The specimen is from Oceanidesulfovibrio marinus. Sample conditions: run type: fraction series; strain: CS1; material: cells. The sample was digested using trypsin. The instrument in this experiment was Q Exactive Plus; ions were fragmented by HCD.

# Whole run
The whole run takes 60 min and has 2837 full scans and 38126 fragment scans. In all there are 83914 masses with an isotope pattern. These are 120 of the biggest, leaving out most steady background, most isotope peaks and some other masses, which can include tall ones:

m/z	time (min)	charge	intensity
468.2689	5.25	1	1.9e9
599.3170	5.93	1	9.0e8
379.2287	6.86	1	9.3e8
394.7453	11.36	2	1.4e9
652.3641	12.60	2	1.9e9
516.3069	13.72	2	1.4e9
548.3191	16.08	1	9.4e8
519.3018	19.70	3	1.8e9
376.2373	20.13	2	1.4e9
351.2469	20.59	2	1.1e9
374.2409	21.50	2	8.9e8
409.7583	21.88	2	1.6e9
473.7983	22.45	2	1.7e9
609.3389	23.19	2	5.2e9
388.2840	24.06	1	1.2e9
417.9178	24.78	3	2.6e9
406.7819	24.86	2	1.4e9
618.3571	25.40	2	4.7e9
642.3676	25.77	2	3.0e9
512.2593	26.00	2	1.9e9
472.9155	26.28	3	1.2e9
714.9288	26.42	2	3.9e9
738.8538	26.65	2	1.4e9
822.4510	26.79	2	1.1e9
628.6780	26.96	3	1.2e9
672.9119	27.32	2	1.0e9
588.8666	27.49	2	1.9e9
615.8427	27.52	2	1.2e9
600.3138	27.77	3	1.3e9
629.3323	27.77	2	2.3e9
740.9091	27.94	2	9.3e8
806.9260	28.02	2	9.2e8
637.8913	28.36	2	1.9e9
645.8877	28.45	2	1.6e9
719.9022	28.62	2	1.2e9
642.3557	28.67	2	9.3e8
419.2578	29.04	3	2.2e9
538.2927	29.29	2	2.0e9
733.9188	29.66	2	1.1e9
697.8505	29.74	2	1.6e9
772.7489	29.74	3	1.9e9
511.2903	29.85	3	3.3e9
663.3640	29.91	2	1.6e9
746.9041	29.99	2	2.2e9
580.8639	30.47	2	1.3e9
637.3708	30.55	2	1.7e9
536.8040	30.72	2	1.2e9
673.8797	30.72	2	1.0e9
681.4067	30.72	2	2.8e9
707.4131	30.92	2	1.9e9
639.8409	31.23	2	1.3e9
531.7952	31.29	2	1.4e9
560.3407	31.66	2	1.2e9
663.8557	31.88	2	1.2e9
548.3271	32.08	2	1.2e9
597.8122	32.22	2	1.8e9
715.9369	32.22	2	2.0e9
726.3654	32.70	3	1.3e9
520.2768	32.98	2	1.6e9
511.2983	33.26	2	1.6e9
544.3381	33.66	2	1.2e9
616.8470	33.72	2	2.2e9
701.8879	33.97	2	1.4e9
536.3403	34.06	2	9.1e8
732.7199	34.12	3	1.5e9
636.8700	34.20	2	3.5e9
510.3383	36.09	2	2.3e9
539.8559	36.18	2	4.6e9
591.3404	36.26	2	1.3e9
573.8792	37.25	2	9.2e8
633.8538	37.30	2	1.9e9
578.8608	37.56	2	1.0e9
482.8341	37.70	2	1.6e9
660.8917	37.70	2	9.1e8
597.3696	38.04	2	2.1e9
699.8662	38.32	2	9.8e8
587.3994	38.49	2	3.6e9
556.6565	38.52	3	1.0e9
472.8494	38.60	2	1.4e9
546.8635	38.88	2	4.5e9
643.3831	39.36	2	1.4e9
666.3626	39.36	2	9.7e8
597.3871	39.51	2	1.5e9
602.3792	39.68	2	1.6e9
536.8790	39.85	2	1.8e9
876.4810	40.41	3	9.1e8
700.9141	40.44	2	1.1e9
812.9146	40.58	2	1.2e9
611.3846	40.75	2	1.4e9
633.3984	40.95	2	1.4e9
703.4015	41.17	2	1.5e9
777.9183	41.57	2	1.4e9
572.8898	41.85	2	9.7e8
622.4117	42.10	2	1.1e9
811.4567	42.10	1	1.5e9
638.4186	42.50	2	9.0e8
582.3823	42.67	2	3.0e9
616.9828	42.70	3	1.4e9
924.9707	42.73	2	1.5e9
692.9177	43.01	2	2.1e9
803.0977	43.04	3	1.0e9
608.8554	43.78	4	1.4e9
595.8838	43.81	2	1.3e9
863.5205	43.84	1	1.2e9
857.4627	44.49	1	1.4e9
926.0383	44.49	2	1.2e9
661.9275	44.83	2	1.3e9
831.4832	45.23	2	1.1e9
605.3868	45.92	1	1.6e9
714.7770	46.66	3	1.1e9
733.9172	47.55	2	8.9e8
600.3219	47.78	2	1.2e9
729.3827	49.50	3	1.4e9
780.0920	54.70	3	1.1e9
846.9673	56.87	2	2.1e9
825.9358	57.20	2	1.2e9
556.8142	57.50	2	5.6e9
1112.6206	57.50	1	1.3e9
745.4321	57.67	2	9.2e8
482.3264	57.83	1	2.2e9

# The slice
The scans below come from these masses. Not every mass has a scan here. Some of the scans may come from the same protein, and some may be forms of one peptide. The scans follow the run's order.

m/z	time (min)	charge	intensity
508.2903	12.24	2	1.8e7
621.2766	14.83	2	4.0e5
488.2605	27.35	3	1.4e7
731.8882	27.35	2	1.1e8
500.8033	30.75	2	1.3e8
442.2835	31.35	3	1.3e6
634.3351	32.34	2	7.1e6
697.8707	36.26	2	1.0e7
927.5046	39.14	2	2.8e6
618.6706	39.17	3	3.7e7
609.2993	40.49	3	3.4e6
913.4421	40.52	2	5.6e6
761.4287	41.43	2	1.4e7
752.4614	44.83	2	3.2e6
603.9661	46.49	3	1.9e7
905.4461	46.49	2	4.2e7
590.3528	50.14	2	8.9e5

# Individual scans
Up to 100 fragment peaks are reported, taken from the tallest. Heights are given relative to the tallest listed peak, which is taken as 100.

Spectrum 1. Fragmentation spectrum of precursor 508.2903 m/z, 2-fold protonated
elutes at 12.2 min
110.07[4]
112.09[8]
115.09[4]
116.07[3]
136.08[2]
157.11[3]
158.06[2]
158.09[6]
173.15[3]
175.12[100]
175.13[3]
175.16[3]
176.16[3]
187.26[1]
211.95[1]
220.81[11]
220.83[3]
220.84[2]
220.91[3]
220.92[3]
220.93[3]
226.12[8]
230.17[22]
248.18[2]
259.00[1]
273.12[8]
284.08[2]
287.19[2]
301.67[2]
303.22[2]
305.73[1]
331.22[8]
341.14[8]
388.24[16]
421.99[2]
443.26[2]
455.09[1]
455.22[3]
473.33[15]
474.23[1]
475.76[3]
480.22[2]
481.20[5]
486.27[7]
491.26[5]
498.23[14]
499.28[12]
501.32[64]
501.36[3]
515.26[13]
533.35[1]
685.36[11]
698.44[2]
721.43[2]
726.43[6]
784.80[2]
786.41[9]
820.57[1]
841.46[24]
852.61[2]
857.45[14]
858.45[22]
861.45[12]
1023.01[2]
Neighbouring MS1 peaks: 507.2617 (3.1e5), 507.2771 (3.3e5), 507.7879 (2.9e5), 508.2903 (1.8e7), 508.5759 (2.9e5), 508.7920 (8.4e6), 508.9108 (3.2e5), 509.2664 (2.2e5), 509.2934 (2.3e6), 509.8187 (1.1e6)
Possible peptides:
  [TMT6plex]-TGIPQDR 50%
Labelled peaks:
- 112.09: Imm-R-NH3
- 157.11: y1-H2O
- 158.09: y1-NH3
- 175.12: y1
- 226.12: int. PQ
- 230.17: tag ion
- 273.12: y2-NH3
- 303.22: a1
- 331.22: b1
- 341.14: int. PQD
- 388.24: b2
- 473.33: a3
- 498.23: y4-NH3
- 499.28: precursor-H2O++
- 501.32: b3
- 515.26: y4
- 685.36: y6
- 698.44: a5
- 726.43: b5
- 841.46: b6

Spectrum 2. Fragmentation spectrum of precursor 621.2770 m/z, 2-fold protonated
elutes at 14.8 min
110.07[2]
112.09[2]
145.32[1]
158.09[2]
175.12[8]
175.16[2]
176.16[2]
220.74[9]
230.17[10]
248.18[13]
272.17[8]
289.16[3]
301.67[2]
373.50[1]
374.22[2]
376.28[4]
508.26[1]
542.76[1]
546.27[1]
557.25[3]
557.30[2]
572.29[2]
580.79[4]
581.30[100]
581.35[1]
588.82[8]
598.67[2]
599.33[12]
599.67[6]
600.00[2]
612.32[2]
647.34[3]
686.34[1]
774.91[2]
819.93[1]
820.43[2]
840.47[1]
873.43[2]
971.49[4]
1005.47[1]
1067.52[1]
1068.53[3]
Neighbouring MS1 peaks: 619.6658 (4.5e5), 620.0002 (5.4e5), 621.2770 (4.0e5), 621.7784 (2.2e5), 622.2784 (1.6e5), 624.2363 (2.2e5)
Possible peptides: unassigned

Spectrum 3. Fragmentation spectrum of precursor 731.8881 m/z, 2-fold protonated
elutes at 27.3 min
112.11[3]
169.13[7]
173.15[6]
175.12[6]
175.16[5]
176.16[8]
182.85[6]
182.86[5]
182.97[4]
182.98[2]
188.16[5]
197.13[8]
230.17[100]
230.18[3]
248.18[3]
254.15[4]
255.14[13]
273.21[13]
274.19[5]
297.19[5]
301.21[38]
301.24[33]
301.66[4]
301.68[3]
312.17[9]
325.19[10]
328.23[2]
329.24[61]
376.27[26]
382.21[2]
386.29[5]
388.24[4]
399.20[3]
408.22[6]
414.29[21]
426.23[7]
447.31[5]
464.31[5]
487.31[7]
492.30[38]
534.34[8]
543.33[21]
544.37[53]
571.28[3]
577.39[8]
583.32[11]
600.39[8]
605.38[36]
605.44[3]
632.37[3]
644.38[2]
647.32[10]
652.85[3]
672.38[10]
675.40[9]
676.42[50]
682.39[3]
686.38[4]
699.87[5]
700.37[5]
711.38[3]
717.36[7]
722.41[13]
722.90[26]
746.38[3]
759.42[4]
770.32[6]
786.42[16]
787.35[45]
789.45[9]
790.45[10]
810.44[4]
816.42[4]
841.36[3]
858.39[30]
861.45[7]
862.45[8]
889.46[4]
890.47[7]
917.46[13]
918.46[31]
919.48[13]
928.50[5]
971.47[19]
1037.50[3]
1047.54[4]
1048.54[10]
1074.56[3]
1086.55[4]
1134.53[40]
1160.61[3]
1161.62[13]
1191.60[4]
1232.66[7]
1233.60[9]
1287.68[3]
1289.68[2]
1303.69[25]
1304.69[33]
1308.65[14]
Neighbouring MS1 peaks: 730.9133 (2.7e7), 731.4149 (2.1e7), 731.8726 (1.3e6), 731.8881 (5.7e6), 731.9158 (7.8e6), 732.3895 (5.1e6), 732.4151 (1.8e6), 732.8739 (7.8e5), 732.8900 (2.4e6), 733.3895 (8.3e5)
Possible peptides:
  [TMT6plex]-VYLAPGGC[Carbamidomethyl]SGPR 99%
Labelled peaks:
- 175.12: y1
- 230.17: tag ion
- 255.14: y2-NH3
- 301.24: a1
- 312.17: y3-NH3
- 329.24: b1
- 399.20: y4-NH3
- 464.31: a2
- 492.30: b2
- 577.39: a3
- 605.38: b3
- 676.42: b4
- 770.32: y8-NH3
- 787.35: y8
- 841.36: y9-NH3
- 858.39: y9
- 971.47: y10
- 1047.54: b8
- 1134.53: y11
- 1191.60: b10
Looks chimeric with: [TMT6plex]-ALEENMPAK[TMT6plex]/2 at m/z 730.91, with y1 376.27, b2 414.29, y2 447.31, b3 543.33, y3 544.37, b4 672.38, y4 675.40, b5 786.42, y5 789.45, b6 917.46, y8 1160.61

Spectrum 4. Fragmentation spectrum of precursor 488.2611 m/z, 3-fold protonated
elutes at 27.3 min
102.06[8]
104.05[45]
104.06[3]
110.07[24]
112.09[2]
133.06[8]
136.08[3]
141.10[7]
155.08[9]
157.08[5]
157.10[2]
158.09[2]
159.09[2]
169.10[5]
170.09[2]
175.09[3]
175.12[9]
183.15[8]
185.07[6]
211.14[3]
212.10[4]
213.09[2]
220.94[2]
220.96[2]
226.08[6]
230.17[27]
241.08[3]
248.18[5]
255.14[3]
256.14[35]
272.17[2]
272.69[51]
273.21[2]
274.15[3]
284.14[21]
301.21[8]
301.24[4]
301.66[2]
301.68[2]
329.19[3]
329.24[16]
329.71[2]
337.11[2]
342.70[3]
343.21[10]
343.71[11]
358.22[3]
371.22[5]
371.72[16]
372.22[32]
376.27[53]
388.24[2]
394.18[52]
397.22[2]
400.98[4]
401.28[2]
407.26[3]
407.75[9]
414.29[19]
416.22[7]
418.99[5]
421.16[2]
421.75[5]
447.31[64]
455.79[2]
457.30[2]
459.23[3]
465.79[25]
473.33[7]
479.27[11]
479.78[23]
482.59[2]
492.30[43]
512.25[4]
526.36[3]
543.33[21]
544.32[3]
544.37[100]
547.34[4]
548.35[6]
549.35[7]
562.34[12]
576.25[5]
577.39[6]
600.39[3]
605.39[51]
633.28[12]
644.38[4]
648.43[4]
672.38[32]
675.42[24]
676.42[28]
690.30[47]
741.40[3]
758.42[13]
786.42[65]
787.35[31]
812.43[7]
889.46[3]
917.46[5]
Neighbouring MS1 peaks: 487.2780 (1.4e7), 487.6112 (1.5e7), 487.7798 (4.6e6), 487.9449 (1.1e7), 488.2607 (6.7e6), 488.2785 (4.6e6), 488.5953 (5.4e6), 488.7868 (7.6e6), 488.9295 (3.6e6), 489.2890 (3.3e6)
Same neutral mass as scan 3, in a different charge state and at about the same time. Recurring here: that scan's b1, b2, b3, b4, y1 and y8.
Possible peptides:
  [TMT6plex]-VYLAPGGC[Carbamidomethyl]SGPR 99%
Labelled peaks:
- 112.09: Imm-R-NH3
- 136.08: Imm-Y
- 158.09: y1-NH3
- 175.12: y1
- 212.10: int. PGG
- 230.17: tag ion
- 255.14: y2-NH3
- 272.17: y2
- 301.24: a1
- 329.19: y3
- 329.24: b1
- 394.18: y8++
- 416.22: y4
- 492.30: b2
- 576.25: y5
- 577.39: a3
- 605.39: b3
- 633.28: y6
- 648.43: a4
- 676.42: b4
- 690.30: y7
- 787.35: y8
Looks chimeric with: [TMT6plex]-ALEENMPAK[TMT6plex]/3 at m/z 487.61, with y1 376.27, b2 414.29, y2 447.31, b3 543.33, y3 544.37, b4 672.38, b5 786.42, b6 917.46

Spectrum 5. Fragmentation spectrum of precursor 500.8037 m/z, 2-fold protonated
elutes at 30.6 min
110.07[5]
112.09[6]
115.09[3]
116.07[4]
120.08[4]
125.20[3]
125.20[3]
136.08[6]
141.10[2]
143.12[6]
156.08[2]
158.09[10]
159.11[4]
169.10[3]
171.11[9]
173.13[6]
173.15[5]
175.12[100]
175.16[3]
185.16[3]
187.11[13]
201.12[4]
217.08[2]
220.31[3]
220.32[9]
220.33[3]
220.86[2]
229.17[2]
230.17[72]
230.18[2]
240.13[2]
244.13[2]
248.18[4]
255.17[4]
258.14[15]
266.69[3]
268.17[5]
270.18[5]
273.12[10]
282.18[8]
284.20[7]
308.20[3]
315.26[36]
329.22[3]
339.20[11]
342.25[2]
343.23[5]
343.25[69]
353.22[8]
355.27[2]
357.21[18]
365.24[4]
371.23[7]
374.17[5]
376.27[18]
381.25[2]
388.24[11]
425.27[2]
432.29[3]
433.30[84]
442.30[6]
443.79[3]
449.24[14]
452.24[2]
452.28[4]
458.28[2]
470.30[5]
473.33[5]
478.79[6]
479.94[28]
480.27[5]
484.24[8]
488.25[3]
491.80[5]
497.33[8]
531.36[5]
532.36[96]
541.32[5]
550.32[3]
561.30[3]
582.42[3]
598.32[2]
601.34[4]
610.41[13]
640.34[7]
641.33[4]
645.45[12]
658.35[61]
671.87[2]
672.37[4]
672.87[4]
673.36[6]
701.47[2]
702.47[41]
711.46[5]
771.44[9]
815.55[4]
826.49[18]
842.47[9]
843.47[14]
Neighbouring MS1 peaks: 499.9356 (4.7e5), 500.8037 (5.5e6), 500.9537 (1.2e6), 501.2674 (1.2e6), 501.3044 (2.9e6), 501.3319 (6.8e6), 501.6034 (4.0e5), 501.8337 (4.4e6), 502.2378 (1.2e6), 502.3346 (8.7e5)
Possible peptides:
  [TMT6plex]-LPGLTDR 99%
Labelled peaks:
- 112.09: Imm-R-NH3
- 158.09: y1-NH3
- 175.12: y1
- 230.17: tag ion
- 244.13: y4-NH3++
- 268.17: int. PGL
- 273.12: y2-NH3
- 315.26: a1
- 343.25: b1
- 374.17: y3-NH3
- 484.24: int. PGLTD
- 491.80: precursor-H2O++
- 497.33: b3
- 561.30: y5
- 582.42: a4
- 610.41: b4
- 640.34: y6-H2O
- 641.33: y6-NH3
- 658.35: y6
- 711.46: b5
- 826.49: b6

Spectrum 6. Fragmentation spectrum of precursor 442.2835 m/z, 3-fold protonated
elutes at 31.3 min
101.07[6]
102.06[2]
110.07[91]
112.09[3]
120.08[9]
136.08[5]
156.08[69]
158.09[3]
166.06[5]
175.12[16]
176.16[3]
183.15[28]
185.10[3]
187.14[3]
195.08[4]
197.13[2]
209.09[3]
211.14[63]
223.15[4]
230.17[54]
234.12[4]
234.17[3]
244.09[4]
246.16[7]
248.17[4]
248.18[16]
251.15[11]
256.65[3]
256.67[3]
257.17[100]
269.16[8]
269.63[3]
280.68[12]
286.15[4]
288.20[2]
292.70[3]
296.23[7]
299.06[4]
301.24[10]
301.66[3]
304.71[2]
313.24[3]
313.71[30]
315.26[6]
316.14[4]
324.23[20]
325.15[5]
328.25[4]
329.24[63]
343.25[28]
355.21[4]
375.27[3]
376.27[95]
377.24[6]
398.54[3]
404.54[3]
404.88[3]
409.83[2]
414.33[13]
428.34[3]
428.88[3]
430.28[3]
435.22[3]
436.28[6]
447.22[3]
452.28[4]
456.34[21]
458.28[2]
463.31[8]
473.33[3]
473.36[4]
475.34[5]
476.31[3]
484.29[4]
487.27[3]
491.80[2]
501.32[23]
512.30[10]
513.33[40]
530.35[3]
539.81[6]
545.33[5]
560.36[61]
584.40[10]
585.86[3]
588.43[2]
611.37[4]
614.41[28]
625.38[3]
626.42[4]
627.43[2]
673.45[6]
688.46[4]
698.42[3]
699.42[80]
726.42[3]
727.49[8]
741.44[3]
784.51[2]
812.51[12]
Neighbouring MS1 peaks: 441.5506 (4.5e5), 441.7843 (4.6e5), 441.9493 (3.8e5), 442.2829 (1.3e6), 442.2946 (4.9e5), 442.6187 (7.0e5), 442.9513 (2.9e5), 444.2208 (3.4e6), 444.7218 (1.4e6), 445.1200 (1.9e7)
Possible peptides:
  [TMT6plex]-LIQDLHK[TMT6plex] 98%
Labelled peaks:
- 101.07: Imm-Q
- 110.07: Imm-H
- 223.15: int. LH-CO
- 230.17: tag ion
- 244.09: int. QD
- 251.15: int. LH
- 257.17: y2++
- 313.71: y3++
- 315.26: a1
- 343.25: b1
- 376.27: y1
- 428.34: a2
- 436.28: precursor-H2O+++
- 456.34: b2
- 491.80: y6++
- 513.33: y2
- 584.40: b3
- 626.42: y3
- 699.42: b4
- 741.44: y4
- 784.51: a5
- 812.51: b5

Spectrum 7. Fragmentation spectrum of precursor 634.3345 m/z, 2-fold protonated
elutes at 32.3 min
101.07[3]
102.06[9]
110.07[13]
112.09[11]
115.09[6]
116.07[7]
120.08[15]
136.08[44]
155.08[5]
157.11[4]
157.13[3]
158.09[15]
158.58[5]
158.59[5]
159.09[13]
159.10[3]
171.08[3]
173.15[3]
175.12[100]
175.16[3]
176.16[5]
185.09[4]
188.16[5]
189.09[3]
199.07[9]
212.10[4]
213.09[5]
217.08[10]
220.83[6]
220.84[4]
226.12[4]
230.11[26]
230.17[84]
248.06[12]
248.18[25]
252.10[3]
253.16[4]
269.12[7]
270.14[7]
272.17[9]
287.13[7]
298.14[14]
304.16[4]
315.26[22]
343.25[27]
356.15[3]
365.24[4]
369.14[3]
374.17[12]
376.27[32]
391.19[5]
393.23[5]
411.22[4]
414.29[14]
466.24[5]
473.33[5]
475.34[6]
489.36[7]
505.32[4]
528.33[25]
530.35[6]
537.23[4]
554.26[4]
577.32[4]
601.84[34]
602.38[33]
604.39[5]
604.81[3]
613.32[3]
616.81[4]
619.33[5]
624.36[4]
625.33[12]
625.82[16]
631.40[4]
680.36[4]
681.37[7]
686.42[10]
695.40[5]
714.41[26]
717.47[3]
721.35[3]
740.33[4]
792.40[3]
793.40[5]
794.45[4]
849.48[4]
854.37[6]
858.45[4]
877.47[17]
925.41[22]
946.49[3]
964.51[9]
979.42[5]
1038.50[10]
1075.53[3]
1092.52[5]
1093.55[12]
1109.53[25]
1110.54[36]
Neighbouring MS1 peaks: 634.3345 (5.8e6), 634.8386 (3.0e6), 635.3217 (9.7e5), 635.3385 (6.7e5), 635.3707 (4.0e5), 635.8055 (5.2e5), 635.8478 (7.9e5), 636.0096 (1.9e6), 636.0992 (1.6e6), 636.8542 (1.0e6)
Possible peptides:
  [TMT6plex]-LANWYSER 99%
Labelled peaks:
- 102.06: Imm-E
- 112.09: Imm-R-NH3
- 136.08: Imm-Y
- 157.11: y1-H2O
- 158.09: y1-NH3
- 159.09: Imm-W
- 175.12: y1
- 230.17: tag ion
- 287.13: y2-NH3
- 304.16: y2
- 315.26: a1
- 343.25: b1
- 374.17: y3-NH3
- 391.19: y3
- 414.29: b2
- 528.33: b3
- 537.23: y4-NH3
- 554.26: y4
- 625.33: precursor-H2O++
- 625.82: precursor-NH3++
- 686.42: a4
- 714.41: b4
- 740.33: y5
- 849.48: a5
- 854.37: y6
- 877.47: b5
- 925.41: y7
- 946.49: b6-H2O
- 964.51: b6
- 1075.53: b7-H2O
- 1093.55: b7

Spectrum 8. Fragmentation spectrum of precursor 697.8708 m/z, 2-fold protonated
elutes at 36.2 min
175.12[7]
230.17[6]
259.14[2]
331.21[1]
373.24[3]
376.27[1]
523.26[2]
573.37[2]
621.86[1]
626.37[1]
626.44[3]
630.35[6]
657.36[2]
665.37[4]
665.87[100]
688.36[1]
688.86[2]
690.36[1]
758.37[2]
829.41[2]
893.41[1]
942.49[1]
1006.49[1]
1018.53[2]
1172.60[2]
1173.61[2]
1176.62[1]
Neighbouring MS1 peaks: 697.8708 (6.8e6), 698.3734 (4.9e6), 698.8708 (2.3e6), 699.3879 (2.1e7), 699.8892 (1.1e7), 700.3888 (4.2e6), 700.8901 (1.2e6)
Possible peptides:
  [TMT6plex]-M[Oxidation]NAMEAILTR 85%
Labelled peaks:
- 175.12: y1
- 230.17: tag ion
- 259.14: y2-NH3
- 573.37: y5
- 665.87: precursor-CH4SO++
- 688.86: precursor-H2O++
- 758.37: b5-CH4SO
- 829.41: b6-CH4SO
- 893.41: b6
- 942.49: b7-CH4SO
- 1006.49: b7
- 1018.53: y9

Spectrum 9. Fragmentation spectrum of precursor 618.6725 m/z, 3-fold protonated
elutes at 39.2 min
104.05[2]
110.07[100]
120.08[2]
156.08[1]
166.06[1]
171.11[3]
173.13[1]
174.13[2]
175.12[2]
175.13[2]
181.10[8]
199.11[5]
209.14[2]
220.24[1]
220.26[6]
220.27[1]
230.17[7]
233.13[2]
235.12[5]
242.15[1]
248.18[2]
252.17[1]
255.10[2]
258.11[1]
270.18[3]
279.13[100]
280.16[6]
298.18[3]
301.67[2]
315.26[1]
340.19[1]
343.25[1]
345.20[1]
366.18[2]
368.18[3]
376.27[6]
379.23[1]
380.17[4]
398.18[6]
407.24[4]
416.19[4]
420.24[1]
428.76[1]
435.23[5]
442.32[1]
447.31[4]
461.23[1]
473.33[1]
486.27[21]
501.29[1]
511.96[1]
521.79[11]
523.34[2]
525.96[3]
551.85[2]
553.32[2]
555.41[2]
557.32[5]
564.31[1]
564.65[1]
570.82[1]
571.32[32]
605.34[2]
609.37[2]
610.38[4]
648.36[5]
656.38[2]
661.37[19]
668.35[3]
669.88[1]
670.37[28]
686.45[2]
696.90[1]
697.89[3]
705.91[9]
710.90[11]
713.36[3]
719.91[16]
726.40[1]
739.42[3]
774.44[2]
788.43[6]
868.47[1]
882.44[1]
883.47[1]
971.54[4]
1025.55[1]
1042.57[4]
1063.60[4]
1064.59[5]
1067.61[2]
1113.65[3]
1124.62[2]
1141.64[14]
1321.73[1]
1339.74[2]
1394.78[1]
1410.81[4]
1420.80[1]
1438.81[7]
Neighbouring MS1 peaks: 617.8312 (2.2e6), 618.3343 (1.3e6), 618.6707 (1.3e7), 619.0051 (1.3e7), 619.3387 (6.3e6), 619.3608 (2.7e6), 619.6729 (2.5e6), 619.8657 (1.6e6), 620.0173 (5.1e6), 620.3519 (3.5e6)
Possible peptides:
  [TMT6plex]-DRELLDAVPTVHPY 99%
Labelled peaks:
- 110.07: Imm-H
- 171.11: int. AV
- 181.10: int. PT-H2O
- 199.11: int. PT
- 230.17: tag ion
- 235.12: int. HP
- 242.15: b2-H2O++
- 279.13: y2
- 280.16: int. VPT-H2O
- 298.18: int. VPT
- 345.20: b1
- 398.18: y3-H2O
- 416.19: y3
- 420.24: b5-NH3++
- 428.76: b5++
- 435.23: int. PTVH
- 486.27: b6++
- 501.29: b2
- 521.79: b7++
- 571.32: b8++
- 661.37: b10-H2O++
- 668.35: y12-H2O++
- 670.37: b10++
- 710.90: b11-H2O++
- 713.36: y6
- 719.91: b11++
- 726.40: b4-NH3
- 788.43: b12++
- 883.47: y8
- 971.54: b6
- 1025.55: b7-NH3
- 1042.57: b7
- 1113.65: a8
- 1124.62: b8-NH3
- 1141.64: b8
- 1321.73: b10-H2O
- 1339.74: b10
- 1410.81: a11
- 1420.80: b11-H2O
- 1438.81: b11

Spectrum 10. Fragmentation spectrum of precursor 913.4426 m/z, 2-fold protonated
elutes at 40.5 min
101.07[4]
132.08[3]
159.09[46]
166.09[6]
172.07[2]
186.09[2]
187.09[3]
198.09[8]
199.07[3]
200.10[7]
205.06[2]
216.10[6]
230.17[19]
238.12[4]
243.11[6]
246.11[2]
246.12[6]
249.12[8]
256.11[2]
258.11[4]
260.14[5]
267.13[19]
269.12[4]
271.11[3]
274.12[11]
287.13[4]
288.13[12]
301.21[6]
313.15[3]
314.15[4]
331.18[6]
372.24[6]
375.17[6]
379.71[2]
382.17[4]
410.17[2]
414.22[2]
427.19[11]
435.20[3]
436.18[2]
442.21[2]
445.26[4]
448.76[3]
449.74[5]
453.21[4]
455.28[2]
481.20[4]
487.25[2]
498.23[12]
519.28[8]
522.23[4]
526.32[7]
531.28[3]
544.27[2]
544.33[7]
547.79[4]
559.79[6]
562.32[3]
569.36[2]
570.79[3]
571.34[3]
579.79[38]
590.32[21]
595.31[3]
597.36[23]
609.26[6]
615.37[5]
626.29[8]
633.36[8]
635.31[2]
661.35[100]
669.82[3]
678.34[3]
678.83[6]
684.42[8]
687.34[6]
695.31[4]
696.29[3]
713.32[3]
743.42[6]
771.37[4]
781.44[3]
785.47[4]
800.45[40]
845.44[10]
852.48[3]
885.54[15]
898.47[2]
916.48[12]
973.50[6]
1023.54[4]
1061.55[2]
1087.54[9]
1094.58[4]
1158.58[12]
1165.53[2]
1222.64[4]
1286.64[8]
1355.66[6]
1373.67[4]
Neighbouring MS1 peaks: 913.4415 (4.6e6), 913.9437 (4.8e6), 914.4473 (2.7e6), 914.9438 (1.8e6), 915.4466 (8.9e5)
Possible peptides:
  [TMT6plex]-AAM[Oxidation]AAPSAGNAQSWTF 99%
Labelled peaks:
- 101.07: Imm-Q
- 159.09: Imm-W
- 166.09: y1
- 198.09: int. SAG-H2O
- 216.10: int. SAG
- 230.17: tag ion
- 243.11: int. AGN
- 249.12: y2-H2O
- 267.13: y2
- 269.12: int. AQS-H2O
- 287.13: int. AQS
- 301.21: b1
- 313.15: int. PSAG
- 314.15: int. NAQ
- 372.24: b2
- 375.17: int. SWT
- 427.19: int. PSAGN
- 435.20: y3-H2O
- 453.21: y3
- 455.28: b3-CH4SO
- 498.23: int. PSAGNA
- 519.28: b3
- 522.23: y4-H2O
- 526.32: b4-CH4SO
- 562.32: a4
- 590.32: b4
- 597.36: b5-CH4SO
- 633.36: a5
- 661.35: b5
- 781.44: b7-CH4SO
- 845.44: b7
- 852.48: b8-CH4SO
- 898.47: b8-H2O
- 916.48: b8
- 973.50: b9
- 1023.54: b10-CH4SO
- 1087.54: b10
- 1094.58: b11-CH4SO
- 1158.58: b11
- 1165.53: y11
- 1222.64: b12-CH4SO
- 1286.64: b12
- 1355.66: b13-H2O
- 1373.67: b13

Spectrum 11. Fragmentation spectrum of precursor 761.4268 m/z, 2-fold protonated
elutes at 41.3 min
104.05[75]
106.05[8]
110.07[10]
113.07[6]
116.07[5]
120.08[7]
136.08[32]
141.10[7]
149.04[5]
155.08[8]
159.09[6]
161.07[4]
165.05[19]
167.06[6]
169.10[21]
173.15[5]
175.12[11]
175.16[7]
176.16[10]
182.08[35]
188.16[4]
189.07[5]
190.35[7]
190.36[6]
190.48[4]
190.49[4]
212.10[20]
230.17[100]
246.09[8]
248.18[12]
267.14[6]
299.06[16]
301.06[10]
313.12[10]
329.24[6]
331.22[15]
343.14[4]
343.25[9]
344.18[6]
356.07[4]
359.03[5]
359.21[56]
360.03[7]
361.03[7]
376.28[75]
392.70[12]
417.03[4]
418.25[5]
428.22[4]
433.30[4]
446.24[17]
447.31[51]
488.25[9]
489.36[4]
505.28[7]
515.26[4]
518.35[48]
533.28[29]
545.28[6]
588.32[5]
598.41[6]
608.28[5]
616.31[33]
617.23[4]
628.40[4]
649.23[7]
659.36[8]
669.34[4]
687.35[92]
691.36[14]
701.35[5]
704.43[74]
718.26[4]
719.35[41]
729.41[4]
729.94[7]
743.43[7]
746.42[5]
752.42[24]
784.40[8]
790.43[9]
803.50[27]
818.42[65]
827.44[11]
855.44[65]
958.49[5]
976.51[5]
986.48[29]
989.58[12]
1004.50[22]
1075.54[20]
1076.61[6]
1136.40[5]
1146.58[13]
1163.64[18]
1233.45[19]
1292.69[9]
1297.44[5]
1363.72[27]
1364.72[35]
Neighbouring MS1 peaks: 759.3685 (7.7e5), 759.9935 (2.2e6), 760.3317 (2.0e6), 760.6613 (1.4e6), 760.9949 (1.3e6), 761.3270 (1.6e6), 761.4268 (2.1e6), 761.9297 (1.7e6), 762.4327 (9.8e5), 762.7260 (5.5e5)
Possible peptides:
  [TMT6plex]-ESSWVWAAK[TMT6plex] 99%
Labelled peaks:
- 159.09: Imm-W
- 230.17: tag ion
- 331.22: a1
- 359.21: b1
- 376.28: y1
- 418.25: a2
- 446.24: b2
- 447.31: y2
- 505.28: a3
- 515.26: b3-H2O
- 518.35: y3
- 533.28: b3
- 691.36: a4
- 701.35: b4-H2O
- 704.43: y4
- 719.35: b4
- 752.42: precursor-H2O++
- 790.43: a5
- 803.50: y5
- 818.42: b5
- 976.51: a6
- 989.58: y6
- 1004.50: b6
- 1075.54: b7
- 1076.61: y7
- 1146.58: b8
- 1163.64: y8

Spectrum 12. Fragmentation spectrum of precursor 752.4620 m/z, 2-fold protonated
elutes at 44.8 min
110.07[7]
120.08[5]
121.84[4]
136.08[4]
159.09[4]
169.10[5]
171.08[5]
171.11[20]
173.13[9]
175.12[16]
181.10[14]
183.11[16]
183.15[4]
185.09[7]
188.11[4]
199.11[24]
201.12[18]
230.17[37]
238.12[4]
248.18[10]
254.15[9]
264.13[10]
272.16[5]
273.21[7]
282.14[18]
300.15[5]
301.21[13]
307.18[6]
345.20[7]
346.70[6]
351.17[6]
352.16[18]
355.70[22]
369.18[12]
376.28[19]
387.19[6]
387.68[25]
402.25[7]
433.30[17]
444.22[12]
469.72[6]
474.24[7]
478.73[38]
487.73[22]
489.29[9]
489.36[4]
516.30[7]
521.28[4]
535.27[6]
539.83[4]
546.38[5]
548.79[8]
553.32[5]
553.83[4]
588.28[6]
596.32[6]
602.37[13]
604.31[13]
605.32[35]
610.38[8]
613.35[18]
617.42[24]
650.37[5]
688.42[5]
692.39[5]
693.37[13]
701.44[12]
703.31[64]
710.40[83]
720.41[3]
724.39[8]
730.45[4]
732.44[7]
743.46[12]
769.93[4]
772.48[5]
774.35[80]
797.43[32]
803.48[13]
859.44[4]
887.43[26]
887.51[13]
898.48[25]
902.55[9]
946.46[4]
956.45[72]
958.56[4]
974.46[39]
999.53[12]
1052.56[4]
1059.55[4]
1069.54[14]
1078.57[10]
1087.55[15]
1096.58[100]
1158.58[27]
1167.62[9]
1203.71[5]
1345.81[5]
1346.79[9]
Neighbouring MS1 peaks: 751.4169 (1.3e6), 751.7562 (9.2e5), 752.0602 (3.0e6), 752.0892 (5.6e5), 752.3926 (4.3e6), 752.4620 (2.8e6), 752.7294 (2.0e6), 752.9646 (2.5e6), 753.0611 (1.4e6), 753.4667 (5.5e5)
Possible peptides:
  [TMT6plex]-ATSLVADALGK[TMT6plex] 90%
Labelled peaks:
- 230.17: tag ion
- 273.21: a1
- 301.21: b1
- 376.28: y1
- 402.25: b2
- 433.30: y2
- 489.29: b3
- 546.38: y3
- 602.37: b4
- 617.42: y4
- 701.44: b5
- 732.44: y5
- 743.46: precursor-H2O++
- 772.48: b6
- 803.48: y6
- 887.51: b7
- 902.55: y7
- 1203.71: y10
Looks chimeric with: [TMT6plex]-DENDALSLAPTTSPPPLMR/3 at m/z 752.06, with y1 175.12, b2 474.24, y4 516.30, b3 588.28, y5 613.35, b4 703.31, y6 710.40, b5 774.35, y7 797.43, b6 887.43, y8 898.48, b7 974.46, y9 999.53, b8 1087.55, y10 1096.58, b9 1158.58, y11 1167.62

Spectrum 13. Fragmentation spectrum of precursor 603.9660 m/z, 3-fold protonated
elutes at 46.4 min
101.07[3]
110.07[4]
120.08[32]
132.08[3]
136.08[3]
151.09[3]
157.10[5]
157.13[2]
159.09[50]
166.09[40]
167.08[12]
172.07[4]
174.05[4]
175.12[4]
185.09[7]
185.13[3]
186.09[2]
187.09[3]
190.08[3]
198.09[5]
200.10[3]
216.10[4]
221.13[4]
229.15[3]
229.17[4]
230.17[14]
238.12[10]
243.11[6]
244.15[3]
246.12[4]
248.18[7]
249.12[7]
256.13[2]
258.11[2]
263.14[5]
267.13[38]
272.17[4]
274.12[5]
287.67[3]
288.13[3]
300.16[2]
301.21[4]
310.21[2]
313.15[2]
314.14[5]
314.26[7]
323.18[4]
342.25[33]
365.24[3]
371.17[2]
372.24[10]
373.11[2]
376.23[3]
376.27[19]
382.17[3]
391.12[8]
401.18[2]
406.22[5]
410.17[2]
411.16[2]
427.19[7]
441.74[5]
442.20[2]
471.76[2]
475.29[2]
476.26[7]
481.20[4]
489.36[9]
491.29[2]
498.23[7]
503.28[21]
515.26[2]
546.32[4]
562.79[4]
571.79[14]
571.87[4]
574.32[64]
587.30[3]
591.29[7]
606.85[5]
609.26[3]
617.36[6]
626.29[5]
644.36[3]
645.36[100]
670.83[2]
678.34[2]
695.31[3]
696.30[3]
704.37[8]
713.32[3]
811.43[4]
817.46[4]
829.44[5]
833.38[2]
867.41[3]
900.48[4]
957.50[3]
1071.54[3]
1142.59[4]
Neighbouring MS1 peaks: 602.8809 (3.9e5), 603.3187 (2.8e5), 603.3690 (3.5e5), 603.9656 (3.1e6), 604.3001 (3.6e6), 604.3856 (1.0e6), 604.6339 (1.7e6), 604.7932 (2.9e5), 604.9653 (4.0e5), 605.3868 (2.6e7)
Against scan 10, this peptide measures about 15.99 Da lighter. Shared peaks include that scan's b1, b2, y1 and y2. Moved by the same mass: that scan's b3 to 503.28, b4 to 574.32, b5 to 645.36, b7 to 829.44, b8 to 900.48.
Possible peptides:
  [TMT6plex]-AAMAAPSAGNAQSWTF 99%
Labelled peaks:
- 101.07: Imm-Q
- 120.08: Imm-F
- 157.10: int. PS-CO
- 159.09: Imm-W
- 166.09: y1
- 167.08: int. PS-H2O
- 172.07: int. GN
- 185.09: int. PS
- 186.09: int. NA
- 198.09: int. QS-H2O
- 200.10: int. AQ
- 216.10: int. QS
- 230.17: tag ion
- 238.12: int. APS-H2O
- 243.11: int. AGN
- 246.12: int. SW-CO
- 249.12: y2-H2O
- 256.13: int. APS
- 267.13: y2
- 274.12: int. SW
- 288.13: int. WT
- 301.21: b1
- 313.15: int. PSAG
- 314.14: int. NAQ
- 371.17: int. GNAQ
- 372.24: b2
- 401.18: int. NAQS
- 427.19: int. PSAGN
- 475.29: a3
- 498.23: int. PSAGNA
- 503.28: b3
- 546.32: a4
- 574.32: b4
- 617.36: a5
- 645.36: b5
- 811.43: b7-H2O
- 829.44: b7
- 900.48: b8
- 957.50: b9
- 1071.54: b10
- 1142.59: b11

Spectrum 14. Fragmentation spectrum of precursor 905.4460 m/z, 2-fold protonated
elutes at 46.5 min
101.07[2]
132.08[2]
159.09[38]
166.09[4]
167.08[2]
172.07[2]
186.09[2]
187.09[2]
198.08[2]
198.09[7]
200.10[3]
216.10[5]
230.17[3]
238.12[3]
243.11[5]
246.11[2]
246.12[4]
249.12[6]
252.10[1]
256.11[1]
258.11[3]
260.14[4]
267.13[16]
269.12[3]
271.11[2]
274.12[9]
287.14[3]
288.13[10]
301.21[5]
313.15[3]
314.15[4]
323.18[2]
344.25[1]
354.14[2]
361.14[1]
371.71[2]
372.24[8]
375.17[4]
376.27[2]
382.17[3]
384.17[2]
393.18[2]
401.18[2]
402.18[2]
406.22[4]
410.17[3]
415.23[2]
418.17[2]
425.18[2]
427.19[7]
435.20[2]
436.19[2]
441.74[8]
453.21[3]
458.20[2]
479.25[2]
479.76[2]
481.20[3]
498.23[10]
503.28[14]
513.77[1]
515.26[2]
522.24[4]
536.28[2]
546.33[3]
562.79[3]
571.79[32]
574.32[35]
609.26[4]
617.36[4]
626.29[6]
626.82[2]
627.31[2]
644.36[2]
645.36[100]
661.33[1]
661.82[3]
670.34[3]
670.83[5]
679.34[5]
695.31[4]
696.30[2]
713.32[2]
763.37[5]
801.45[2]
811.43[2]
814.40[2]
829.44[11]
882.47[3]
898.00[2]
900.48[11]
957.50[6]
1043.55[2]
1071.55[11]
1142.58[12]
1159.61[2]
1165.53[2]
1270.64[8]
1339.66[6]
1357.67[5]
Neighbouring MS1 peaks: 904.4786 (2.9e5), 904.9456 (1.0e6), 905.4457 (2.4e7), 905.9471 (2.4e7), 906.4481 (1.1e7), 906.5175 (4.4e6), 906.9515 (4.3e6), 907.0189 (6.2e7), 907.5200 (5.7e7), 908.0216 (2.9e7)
Same neutral mass as scan 13, in a different charge state and at about the same time. The peaks in common include that scan's b5, b7, b8, b9, b10, b11, y1 and y2.
Possible peptides:
  [TMT6plex]-AAMAAPSAGNAQSWTF 99%
Labelled peaks:
- 101.07: Imm-Q
- 159.09: Imm-W
- 166.09: y1
- 172.07: int. GN
- 186.09: int. NA
- 198.09: int. QS-H2O
- 200.10: int. AQ
- 216.10: int. QS
- 230.17: tag ion
- 243.11: int. AGN
- 246.12: int. SW-CO
- 249.12: y2-H2O
- 256.11: int. SW-H2O
- 260.14: int. WT-CO
- 267.13: y2
- 269.12: int. AQS-H2O
- 274.12: int. SW
- 287.14: int. AQS
- 288.13: int. WT
- 301.21: b1
- 313.15: int. PSAG
- 314.15: int. NAQ
- 344.25: a2
- 372.24: b2
- 375.17: int. SWT
- 384.17: int. QSW-H2O
- 401.18: int. NAQS
- 402.18: int. QSW
- 427.19: int. PSAGN
- 435.20: y3-H2O
- 453.21: y3
- 498.23: int. PSAGNA
- 503.28: b3
- 522.24: y4-H2O
- 546.33: a4
- 574.32: b4
- 617.36: a5
- 645.36: b5
- 801.45: a7
- 811.43: b7-H2O
- 829.44: b7
- 882.47: b8-H2O
- 900.48: b8
- 957.50: b9
- 1043.55: a10
- 1071.55: b10
- 1142.58: b11
- 1165.53: y11
- 1270.64: b12
- 1339.66: b13-H2O
- 1357.67: b13

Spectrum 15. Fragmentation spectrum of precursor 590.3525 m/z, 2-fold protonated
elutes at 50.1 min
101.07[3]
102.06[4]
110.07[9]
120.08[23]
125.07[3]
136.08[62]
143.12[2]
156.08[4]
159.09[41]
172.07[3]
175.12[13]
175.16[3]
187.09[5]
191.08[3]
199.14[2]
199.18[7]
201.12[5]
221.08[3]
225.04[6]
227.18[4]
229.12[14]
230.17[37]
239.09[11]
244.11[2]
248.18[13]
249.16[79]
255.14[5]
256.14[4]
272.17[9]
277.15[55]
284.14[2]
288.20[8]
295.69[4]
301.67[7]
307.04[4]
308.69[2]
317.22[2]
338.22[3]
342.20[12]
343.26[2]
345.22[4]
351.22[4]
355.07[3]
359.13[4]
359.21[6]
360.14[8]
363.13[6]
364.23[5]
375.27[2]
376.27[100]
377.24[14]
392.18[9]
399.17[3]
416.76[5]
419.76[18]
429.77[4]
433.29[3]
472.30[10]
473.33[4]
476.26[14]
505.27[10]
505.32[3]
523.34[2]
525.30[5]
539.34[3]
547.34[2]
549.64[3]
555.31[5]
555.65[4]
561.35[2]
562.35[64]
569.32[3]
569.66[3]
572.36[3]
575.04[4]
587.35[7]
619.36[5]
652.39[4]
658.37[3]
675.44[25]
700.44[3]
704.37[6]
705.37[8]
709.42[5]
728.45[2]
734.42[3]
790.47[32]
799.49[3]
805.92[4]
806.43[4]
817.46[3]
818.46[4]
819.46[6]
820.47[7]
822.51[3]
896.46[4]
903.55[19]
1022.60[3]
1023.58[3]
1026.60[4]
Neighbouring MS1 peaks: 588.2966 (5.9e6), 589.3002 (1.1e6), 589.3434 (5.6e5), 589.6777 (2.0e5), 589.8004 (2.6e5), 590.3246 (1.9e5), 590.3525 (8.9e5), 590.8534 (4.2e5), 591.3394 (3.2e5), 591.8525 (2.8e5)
Possible peptides:
  YLIDLWK[TMT6plex] 98%
Labelled peaks:
- 136.08: Imm-Y
- 159.09: Imm-W
- 199.18: int. LI-CO
- 201.12: int. ID-CO
- 227.18: int. LI
- 229.12: int. ID
- 230.17: tag ion
- 249.16: a2
- 277.15: b2
- 342.20: int. LID
- 376.27: y1
- 505.27: b4
- 562.35: y2
- 675.44: y3
- 790.47: y4
- 903.55: y5

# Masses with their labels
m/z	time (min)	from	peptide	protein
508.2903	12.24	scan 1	[TMT6plex]-TGIPQDR (uncertain)	L-dopachrome isomerase (A0A6P1ZAV3), if the peptide is right
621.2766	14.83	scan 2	unlabelled	-
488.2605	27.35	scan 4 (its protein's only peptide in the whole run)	[TMT6plex]-VYLAPGGC[Carbamidomethyl]SGPR	Core domain-containing protein (A0A6P1ZJ93) (rests on one peptide)
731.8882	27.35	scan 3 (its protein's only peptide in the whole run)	[TMT6plex]-VYLAPGGC[Carbamidomethyl]SGPR	Core domain-containing protein (A0A6P1ZJ93) (rests on one peptide)
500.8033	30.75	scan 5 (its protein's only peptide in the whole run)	[TMT6plex]-LPGLTDR	Uncharacterized protein (A0A6P1ZPU5) (rests on one peptide)
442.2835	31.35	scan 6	[TMT6plex]-LIQDLHK[TMT6plex]	Deoxyhypusine synthase (A0A6P1ZAN3)
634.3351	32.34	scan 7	[TMT6plex]-LANWYSER	Deoxyhypusine synthase (A0A6P1ZAN3)
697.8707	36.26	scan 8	[TMT6plex]-M[Oxidation]NAMEAILTR	Nitroreductase family protein (A0ABX6NC07)
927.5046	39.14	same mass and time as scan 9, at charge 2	[TMT6plex]-DRELLDAVPTVHPY	Nitroreductase family protein (A0ABX6NC07)
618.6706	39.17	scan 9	[TMT6plex]-DRELLDAVPTVHPY	Nitroreductase family protein (A0ABX6NC07)
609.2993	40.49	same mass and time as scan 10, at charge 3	[TMT6plex]-AAM[Oxidation]AAPSAGNAQSWTF	Nitroreductase family protein (A0ABX6NC07)
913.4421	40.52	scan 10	[TMT6plex]-AAM[Oxidation]AAPSAGNAQSWTF	Nitroreductase family protein (A0ABX6NC07)
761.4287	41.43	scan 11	[TMT6plex]-ESSWVWAAK[TMT6plex]	Deoxyhypusine synthase (A0A6P1ZAN3)
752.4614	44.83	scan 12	[TMT6plex]-ATSLVADALGK[TMT6plex]	L-dopachrome isomerase (A0A6P1ZAV3)
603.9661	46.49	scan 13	[TMT6plex]-AAMAAPSAGNAQSWTF	Nitroreductase family protein (A0ABX6NC07)
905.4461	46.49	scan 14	[TMT6plex]-AAMAAPSAGNAQSWTF	Nitroreductase family protein (A0ABX6NC07)
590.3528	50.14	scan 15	YLIDLWK[TMT6plex]	Deoxyhypusine synthase (A0A6P1ZAN3)

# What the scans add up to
- Scans 6, 7, 11 and 15: 4 peptides of Deoxyhypusine synthase (DQK91_21460, A0A6P1ZAN3). These scans cover residues 127-133, 166-174, 219-226 and 254-260 of its 323 residues.
- Scans 8, 9, 10, 13 and 14: 3 peptides of Nitroreductase family protein (E8L03_03980, A0ABX6NC07). These scans cover residues 1-10, 32-47 and 52-65 of its 170 residues.